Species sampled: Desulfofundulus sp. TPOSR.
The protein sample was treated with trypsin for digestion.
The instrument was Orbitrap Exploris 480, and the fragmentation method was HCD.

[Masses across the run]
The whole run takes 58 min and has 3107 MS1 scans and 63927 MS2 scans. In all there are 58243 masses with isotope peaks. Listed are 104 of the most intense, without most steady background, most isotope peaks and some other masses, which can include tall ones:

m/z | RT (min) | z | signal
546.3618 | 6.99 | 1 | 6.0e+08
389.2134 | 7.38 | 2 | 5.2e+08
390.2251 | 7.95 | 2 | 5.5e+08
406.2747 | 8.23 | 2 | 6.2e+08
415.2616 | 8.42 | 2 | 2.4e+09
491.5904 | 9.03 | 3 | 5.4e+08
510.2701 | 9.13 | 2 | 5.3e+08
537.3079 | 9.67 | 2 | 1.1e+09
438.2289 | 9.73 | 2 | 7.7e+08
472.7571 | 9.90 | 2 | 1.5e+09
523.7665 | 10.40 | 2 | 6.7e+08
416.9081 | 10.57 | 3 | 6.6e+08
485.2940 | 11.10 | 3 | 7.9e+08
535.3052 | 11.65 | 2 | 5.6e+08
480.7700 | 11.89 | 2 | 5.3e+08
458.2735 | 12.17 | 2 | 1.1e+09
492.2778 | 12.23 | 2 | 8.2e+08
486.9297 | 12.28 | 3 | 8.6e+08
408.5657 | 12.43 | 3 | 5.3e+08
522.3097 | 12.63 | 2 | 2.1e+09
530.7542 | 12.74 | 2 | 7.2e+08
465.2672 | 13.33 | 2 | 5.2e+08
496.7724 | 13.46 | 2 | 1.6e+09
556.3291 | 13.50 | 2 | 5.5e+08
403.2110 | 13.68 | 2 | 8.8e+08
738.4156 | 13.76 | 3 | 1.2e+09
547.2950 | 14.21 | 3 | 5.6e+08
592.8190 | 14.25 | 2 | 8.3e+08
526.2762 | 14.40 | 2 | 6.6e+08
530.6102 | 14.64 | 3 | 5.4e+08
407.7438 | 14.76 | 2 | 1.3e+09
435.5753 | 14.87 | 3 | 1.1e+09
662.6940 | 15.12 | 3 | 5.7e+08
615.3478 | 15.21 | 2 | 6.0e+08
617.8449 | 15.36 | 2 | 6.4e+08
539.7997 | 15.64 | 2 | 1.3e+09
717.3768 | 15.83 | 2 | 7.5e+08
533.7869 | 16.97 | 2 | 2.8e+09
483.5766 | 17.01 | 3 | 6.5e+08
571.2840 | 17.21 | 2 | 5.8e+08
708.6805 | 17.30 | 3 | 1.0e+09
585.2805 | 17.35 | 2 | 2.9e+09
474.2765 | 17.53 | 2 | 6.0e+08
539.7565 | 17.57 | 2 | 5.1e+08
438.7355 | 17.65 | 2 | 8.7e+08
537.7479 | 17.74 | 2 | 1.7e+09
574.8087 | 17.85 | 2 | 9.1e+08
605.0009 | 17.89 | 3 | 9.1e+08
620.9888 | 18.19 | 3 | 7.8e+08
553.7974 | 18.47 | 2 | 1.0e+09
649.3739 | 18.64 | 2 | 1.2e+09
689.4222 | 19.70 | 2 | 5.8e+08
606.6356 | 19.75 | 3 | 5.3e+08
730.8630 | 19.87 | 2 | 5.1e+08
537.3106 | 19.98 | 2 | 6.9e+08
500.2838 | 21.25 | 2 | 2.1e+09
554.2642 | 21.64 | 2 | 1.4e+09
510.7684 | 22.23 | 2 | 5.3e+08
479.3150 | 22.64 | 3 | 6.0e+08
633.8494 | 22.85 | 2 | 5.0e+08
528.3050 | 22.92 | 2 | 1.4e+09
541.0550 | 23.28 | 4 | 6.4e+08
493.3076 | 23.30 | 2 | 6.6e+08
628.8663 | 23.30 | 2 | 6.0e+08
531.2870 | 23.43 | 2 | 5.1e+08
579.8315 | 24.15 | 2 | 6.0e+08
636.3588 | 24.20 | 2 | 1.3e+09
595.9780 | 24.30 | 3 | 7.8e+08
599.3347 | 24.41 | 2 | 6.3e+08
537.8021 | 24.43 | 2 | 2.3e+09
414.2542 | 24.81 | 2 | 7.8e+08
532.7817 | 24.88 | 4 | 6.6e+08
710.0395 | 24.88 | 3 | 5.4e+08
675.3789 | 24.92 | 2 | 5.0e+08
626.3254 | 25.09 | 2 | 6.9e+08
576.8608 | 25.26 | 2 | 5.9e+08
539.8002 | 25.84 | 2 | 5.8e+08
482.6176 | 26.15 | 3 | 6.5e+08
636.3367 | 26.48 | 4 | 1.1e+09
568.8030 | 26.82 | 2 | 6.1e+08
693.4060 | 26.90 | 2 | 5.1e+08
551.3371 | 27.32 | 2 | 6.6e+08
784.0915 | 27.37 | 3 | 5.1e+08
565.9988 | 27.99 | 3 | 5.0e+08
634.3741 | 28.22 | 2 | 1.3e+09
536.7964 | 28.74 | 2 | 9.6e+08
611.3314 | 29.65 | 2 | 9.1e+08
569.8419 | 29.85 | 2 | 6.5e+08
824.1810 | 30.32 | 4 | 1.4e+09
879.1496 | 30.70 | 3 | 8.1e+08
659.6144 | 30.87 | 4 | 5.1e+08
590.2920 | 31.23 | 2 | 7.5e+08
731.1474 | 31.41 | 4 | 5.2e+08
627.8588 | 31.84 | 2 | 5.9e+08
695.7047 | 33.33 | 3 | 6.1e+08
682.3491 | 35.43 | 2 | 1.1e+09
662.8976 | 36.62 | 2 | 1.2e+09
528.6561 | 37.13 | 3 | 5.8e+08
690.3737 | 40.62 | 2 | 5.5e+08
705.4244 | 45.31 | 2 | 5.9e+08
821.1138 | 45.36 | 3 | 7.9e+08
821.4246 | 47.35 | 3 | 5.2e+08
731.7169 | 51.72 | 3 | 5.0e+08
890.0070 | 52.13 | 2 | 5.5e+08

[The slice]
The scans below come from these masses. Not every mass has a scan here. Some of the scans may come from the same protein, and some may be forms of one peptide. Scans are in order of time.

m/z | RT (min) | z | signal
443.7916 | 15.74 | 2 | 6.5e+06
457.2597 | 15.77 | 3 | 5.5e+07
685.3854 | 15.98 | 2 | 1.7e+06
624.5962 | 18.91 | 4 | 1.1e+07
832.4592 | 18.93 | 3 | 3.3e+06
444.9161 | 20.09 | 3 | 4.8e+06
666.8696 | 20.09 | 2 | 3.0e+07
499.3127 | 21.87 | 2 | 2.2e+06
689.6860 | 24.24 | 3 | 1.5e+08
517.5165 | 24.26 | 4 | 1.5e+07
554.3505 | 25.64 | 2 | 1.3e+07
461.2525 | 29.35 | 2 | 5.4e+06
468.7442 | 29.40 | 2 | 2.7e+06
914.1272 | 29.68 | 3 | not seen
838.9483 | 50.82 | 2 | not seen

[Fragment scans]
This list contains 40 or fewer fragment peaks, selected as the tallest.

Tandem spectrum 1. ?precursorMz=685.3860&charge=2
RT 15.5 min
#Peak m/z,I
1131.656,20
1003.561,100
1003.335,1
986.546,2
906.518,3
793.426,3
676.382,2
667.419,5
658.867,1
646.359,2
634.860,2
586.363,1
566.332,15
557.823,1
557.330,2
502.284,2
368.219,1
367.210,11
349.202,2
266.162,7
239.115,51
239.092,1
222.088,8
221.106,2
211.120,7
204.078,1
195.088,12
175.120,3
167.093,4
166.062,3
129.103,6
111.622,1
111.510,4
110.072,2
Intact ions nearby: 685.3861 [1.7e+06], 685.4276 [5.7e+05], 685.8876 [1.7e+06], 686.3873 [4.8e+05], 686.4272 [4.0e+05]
What it could be: {"THKPLFQE[Methyl]TVR": "good"}
Fragment matches: 110.072 = imm H, 175.120 = y1, 211.120 = a2, 221.106 = b2-H2O, 239.115 = b2, 266.162 = int HK, 349.202 = b3-H2O, 367.210 = b3, 502.284 = y8 2+, 557.330 = y9-H2O 2+, 557.823 = y9-NH3 2+, 566.332 = y9 2+, 634.860 = y10 2+, 646.359 = y5, 676.382 = precursor-H2O 2+, 793.426 = y6, 1003.561 = y8, 1131.656 = y9

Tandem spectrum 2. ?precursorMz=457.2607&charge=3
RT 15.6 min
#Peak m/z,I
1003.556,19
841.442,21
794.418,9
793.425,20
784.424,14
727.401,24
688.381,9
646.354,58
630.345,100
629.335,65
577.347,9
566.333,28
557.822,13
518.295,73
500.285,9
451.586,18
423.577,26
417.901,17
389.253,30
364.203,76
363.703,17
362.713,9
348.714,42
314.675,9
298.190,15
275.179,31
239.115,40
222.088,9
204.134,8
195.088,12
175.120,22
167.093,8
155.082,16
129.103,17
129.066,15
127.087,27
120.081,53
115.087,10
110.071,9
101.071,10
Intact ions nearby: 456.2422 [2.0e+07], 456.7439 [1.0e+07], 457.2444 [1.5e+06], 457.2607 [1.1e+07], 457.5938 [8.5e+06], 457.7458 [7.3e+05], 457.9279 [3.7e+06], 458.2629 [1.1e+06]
The same neutral mass as scan 1, at another charge and at about the same time. The peaks in common include that scan's b2, y1, y5, y6, y8 and y9 2+.
What it could be: {"THKPLFQE[Methyl]TVR": "fair"}
Fragment matches: 101.071 = imm Q, 110.071 = imm H, 120.081 = imm F, 175.120 = y1, 239.115 = b2, 314.675 = y5-H2O 2+, 362.713 = b6 2+, 423.577 = y10 3+, 451.586 = precursor-NH3 3+, 500.285 = y4-H2O, 518.295 = y4, 557.822 = y9-NH3 2+, 566.333 = y9 2+, 577.347 = b5, 629.335 = int PLFQE[Methyl], 646.354 = y5, 793.425 = y6, 1003.556 = y8

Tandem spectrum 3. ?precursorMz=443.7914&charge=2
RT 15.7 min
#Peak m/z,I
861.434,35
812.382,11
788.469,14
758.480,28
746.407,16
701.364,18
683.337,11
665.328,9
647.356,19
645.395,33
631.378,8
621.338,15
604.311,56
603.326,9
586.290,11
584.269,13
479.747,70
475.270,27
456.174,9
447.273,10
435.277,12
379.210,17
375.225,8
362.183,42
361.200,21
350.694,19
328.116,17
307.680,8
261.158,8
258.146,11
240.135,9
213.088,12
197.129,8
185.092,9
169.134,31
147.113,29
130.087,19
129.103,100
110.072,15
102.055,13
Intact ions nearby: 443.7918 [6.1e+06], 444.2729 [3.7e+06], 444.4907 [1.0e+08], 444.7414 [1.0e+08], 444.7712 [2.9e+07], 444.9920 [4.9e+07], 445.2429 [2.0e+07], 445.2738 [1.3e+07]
What it could be: {"KLGLTLNK": "good"}
Fragment matches: 129.103 = y1-H2O, 130.087 = y1-NH3, 147.113 = y1, 261.158 = y2, 435.277 = precursor-NH3 2+, 645.395 = y6, 758.480 = y7

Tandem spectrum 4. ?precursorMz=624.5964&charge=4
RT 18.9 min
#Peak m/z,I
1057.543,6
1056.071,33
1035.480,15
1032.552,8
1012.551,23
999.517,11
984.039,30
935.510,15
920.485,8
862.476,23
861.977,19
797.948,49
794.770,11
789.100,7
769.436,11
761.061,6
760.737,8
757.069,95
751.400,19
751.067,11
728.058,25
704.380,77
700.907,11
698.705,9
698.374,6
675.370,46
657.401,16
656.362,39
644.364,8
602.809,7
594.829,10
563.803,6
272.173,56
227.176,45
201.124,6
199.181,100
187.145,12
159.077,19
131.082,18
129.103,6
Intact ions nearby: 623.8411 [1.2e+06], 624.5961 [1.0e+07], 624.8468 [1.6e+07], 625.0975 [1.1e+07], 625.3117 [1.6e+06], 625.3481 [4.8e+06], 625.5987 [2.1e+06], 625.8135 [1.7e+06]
What it could be: {"ILSASGPFQGHLVRPYDKKEPR": "firm"}
Fragment matches: 131.082 = int SA-CO, 159.077 = int SA, 199.181 = a2, 201.124 = int LS, 227.176 = b2, 272.173 = y2, 594.829 = y9 2+, 644.364 = y10 2+, 656.362 = b18 3+, 657.401 = y5, 675.370 = y17 3+, 700.907 = y11 2+, 704.380 = y18 3+, 728.058 = y19 3+, 757.069 = y20 3+, 769.436 = y12 2+, 794.770 = y21 3+, 797.948 = y13 2+, 861.977 = y14 2+, 862.476 = b16 2+, 984.039 = b18 2+, 1012.551 = y17 2+, 1032.552 = y8, 1056.071 = y18 2+

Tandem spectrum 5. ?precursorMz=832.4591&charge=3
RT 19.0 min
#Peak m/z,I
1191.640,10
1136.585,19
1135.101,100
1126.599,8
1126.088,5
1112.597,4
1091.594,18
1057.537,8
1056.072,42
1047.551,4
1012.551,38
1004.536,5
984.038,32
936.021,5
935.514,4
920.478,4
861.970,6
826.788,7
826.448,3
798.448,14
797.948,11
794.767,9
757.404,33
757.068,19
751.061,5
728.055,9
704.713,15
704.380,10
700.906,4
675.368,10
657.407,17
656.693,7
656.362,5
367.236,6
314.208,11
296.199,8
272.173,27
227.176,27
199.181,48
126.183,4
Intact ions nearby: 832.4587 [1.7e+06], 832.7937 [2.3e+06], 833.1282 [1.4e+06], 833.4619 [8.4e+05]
The same neutral mass as scan 4, in a different charge state and at about the same time. The peaks in common include that scan's y11 2+, y13 2+, y14 2+, y17 2+, y18 2+, y19 3+, y20 3+ and y21 3+.
What it could be: {"ILSASGPFQGHLVRPYDKKEPR": "firm"}
Fragment matches: 199.181 = a2, 227.176 = b2, 272.173 = y2, 296.199 = b3-H2O, 314.208 = b3, 367.236 = b4-H2O, 657.407 = y5, 700.906 = y11 2+, 728.055 = y19 3+, 757.068 = y20 3+, 757.404 = y20 3+ isotope, 794.767 = y21 3+, 797.948 = y13 2+, 798.448 = y13 2+ isotope, 826.448 = precursor-H2O 3+, 826.788 = precursor-NH3 3+, 861.970 = y14 2+, 935.514 = y15 2+, 936.021 = y15 2+ isotope, 984.038 = b18 2+, 1012.551 = y17 2+, 1047.551 = y18-NH3 2+, 1056.072 = y18 2+, 1091.594 = y19 2+, 1112.597 = b20 2+, 1126.088 = y20-H2O 2+, 1126.599 = y20-H2O 2+ isotope, 1135.101 = y20 2+, 1191.640 = y21 2+

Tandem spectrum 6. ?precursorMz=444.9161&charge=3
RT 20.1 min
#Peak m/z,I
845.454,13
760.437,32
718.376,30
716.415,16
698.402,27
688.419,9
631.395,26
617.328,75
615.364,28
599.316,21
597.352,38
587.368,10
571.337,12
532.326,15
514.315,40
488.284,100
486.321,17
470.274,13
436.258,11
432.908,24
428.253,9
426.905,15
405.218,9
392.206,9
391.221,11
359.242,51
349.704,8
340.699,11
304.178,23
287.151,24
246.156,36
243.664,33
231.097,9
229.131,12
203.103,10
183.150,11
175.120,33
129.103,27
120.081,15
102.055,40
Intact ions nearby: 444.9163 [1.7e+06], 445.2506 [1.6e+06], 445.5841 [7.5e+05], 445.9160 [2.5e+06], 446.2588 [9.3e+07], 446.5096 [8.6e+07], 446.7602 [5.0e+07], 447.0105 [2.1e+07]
What it could be: {"FRPLTTEEIAR": "firm"}
Fragment matches: 102.055 = imm E, 120.081 = imm F, 175.120 = y1, 203.103 = int TT, 229.131 = y2-NH3, 231.097 = int TE, 246.156 = y2, 287.151 = b2-NH3, 304.178 = b2, 349.704 = b6-H2O 2+, 359.242 = y3, 470.274 = y4-H2O, 486.321 = a4, 488.284 = y4, 514.315 = b4, 587.368 = a5, 597.352 = b5-H2O, 599.316 = y5-H2O, 615.364 = b5, 617.328 = y5, 688.419 = a6, 698.402 = b6-H2O, 716.415 = b6, 718.376 = y6, 845.454 = b7

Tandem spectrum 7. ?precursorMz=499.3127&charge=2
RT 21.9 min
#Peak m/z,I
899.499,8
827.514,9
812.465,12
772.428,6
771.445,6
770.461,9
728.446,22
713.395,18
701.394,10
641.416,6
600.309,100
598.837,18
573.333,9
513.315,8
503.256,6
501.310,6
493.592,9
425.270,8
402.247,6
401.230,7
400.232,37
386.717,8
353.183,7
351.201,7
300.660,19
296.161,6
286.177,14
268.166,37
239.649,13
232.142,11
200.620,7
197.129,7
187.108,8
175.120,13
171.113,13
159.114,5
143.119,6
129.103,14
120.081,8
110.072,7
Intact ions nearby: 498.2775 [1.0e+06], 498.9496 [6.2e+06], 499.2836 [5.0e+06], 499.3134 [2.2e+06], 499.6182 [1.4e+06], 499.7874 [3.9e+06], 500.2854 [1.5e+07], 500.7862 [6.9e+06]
What it could be: {"VAVGAVVLNR": "good"}
Fragment matches: 143.119 = a2, 171.113 = b2, 175.120 = y1, 402.247 = y3, 501.310 = y4, 728.446 = y7, 827.514 = y8

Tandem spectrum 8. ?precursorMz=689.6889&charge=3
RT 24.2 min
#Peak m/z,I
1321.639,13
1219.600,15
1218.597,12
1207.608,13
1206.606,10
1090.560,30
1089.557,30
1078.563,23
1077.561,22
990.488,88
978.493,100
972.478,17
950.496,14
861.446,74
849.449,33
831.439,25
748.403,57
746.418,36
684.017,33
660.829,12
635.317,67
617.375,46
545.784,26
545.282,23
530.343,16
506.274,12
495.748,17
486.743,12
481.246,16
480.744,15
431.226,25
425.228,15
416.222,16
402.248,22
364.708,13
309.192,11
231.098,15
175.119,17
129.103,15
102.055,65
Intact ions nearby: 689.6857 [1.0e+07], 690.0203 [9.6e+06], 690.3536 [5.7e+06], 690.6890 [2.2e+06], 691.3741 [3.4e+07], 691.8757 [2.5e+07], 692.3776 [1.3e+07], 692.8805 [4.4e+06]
What it could be: {"SRIYEISEVEDESKNLR": "firm"}
Fragment matches: 102.055 = imm E, 175.119 = y1, 309.192 = y5 2+, 364.708 = y6-H2O 2+, 402.248 = y3, 416.222 = b7-H2O 2+, 425.228 = b7 2+, 431.226 = y7 2+, 480.744 = b8-H2O 2+, 481.246 = b8-H2O 2+ isotope, 486.743 = y8-H2O 2+, 495.748 = y8 2+, 530.343 = y4, 545.282 = y9 2+, 545.784 = y9 2+ isotope, 617.375 = y5, 684.017 = precursor-NH3 3+, 746.418 = y6, 831.439 = b7-H2O, 849.449 = b7, 861.446 = y7, 950.496 = a8, 972.478 = y8-H2O, 978.493 = b8, 990.488 = y8, 1077.561 = b9, 1078.563 = b9 isotope, 1089.557 = y9, 1090.560 = y9 isotope, 1206.606 = b10, 1207.608 = b10 isotope, 1218.597 = y10, 1219.600 = y10 isotope, 1321.639 = b11

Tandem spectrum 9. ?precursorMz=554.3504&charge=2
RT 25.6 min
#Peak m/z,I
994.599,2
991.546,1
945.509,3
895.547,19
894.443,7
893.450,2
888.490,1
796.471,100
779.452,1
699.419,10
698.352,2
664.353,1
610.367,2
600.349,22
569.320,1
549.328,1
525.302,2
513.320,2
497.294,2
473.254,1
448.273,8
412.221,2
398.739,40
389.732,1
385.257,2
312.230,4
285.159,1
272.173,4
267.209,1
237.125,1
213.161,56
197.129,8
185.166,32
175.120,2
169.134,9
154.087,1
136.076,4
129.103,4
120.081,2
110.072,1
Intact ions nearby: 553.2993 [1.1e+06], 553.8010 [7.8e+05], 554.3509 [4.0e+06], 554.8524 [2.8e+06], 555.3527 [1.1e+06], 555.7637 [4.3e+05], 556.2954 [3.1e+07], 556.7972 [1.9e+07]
What it could be: no reliable match

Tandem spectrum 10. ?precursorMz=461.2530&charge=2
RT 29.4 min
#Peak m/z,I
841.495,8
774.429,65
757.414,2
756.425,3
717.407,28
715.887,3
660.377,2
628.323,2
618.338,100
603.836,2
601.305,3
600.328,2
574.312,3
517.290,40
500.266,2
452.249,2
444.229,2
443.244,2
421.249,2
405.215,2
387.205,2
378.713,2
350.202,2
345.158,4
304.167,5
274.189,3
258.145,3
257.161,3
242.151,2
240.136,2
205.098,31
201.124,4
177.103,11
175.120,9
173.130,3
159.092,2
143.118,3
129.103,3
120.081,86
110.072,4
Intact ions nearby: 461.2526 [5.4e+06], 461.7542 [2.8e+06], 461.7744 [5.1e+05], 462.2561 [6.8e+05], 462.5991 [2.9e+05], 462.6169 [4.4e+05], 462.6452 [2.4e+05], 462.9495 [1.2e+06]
What it could be: {"FGVTGWVR": "firm"}
Fragment matches: 120.081 = imm F, 159.092 = imm W, 173.130 = int VT-CO, 175.120 = y1, 177.103 = a2, 201.124 = int VT, 205.098 = b2, 240.136 = int GVT-H2O, 257.161 = y2-NH3, 258.145 = int GVT, 274.189 = y2, 304.167 = b3, 345.158 = int TGW, 350.202 = y6-H2O 2+, 378.713 = y7-H2O 2+, 387.205 = b4-H2O, 405.215 = b4, 443.244 = y3-NH3, 444.229 = b5-H2O, 452.249 = precursor-H2O 2+, 500.266 = y4-NH3, 517.290 = y4, 600.328 = y5-H2O, 618.338 = y5, 717.407 = y6, 756.425 = y7-H2O, 774.429 = y7

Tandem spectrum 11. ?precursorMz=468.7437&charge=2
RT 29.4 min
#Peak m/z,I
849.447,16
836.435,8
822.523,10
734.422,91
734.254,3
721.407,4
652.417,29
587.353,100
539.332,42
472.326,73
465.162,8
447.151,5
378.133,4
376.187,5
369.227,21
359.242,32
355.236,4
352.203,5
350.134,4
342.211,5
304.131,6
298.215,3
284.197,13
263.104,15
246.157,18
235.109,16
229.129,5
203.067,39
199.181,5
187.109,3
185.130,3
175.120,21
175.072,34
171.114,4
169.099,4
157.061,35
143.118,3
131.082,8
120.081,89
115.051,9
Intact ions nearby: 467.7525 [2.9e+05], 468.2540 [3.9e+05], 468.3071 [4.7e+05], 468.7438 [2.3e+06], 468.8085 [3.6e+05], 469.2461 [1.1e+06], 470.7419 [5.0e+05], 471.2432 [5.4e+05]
What it could be: {"SDFDLLAR": "firm"}
Fragment matches: 120.081 = imm F, 175.072 = a2, 175.120 = y1, 185.130 = int LA, 203.067 = b2, 229.129 = y2-NH3, 235.109 = int DF-CO, 246.157 = y2, 263.104 = int DF, 298.215 = int LLA, 342.211 = y3-NH3, 350.134 = b3, 359.242 = y3, 376.187 = int FDL, 378.133 = int DFD, 447.151 = b4-H2O, 465.162 = b4, 472.326 = y4, 587.353 = y5, 734.422 = y6, 849.447 = y7
Probably mixed in: IGIIAVPPR, 2+, precursor 468.31. Ions: 171.114 = b2, 284.197 = b3, 369.227 = y3, 539.332 = y5, 652.417 = y6, 822.523 = y8

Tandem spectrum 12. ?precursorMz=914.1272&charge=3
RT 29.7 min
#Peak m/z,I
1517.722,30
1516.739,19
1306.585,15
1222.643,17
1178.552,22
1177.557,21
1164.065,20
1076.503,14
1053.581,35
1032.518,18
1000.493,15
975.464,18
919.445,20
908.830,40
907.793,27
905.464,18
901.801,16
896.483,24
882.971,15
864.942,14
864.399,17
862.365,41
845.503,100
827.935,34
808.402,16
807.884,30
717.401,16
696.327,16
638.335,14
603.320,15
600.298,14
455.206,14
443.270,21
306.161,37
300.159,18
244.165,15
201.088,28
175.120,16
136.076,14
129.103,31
What it could be: {"EAVIAKEHSKEPLETTIFYMDMR at M+2": "good"}
Fragment matches: 136.076 = imm Y, 175.120 = y1, 201.088 = b2, 300.159 = b3, 306.161 = y2, 603.320 = b11-NH3 2+, 862.365 = y6, 907.793 = precursor-NH3 3+, 975.464 = y7, 1076.503 = y8, 1177.557 = y9, 1178.552 = y9 isotope, 1222.643 = b11, 1306.585 = y10, 1516.739 = y12

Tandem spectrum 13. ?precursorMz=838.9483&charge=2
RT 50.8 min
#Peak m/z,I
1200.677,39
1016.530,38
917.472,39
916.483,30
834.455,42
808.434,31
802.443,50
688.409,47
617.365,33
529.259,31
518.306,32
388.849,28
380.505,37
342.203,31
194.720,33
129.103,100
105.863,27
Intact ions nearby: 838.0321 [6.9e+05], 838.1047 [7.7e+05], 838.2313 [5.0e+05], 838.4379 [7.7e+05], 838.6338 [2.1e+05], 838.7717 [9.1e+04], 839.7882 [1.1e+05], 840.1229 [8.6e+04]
What it could be: no peptide assigned

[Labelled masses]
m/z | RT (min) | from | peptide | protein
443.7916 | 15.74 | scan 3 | KLGLTLNK | Heterodisulfide reductase subunit A (A0A1M6DM15)
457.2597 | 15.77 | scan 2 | THKPLFQE[Methyl]TVR (uncertain) | Heterodisulfide reductase subunit A (A0A1M6DM15), if the peptide is right
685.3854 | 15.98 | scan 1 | THKPLFQE[Methyl]TVR | Heterodisulfide reductase subunit A (A0A1M6DM15)
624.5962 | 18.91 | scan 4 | ILSASGPFQGHLVRPYDKKEPR | Heterodisulfide reductase subunit A (A0A1M6DM15)
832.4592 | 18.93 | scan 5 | ILSASGPFQGHLVRPYDKKEPR | Heterodisulfide reductase subunit A (A0A1M6DM15)
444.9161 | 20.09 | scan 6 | FRPLTTEEIAR | dTTP/UTP pyrophosphatase (A0A1M6FK10)
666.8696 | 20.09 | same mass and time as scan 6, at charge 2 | FRPLTTEEIAR | dTTP/UTP pyrophosphatase (A0A1M6FK10)
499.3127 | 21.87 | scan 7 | VAVGAVVLNR | LysM peptidoglycan-binding domain-containing protein (A0A6N7INI6)
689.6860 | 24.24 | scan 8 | SRIYEISEVEDESKNLR | Heterodisulfide reductase subunit A (A0A1M6DM15)
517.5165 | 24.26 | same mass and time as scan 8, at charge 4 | SRIYEISEVEDESKNLR | Heterodisulfide reductase subunit A (A0A1M6DM15)
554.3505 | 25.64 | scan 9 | no label | -
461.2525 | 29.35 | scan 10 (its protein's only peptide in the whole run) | FGVTGWVR | Acylphosphatase (A0A1M6LXJ6) (rests on one peptide)
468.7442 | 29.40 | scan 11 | SDFDLLAR | LysM peptidoglycan-binding domain-containing protein (A0A6N7INI6)
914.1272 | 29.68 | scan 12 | EAVIAKEHSKEPLETTIFYMDMR at M+2 | Heterodisulfide reductase subunit A (A0A1M6DM15)
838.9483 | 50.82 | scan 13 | no label | -

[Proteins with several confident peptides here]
- Scans 1, 3, 4, 5, 8 and 12: 5 peptides of Heterodisulfide reductase subunit A (SAMN02745219_00967, A0A1M6DM15, Desulfofundulus thermosubterraneus). These scans cover residues 211-232, 263-285, 309-325, 361-368 and 512-522 of its 991 residues. Scan 2 may belong here too.
- Scans 7 and 11: 2 peptides of LysM peptidoglycan-binding domain-containing protein (GFC01_04725, A0A6N7INI6, Desulfofundulus thermobenzoicus). These scans cover residues 172-179 and 194-203 of its 290 residues.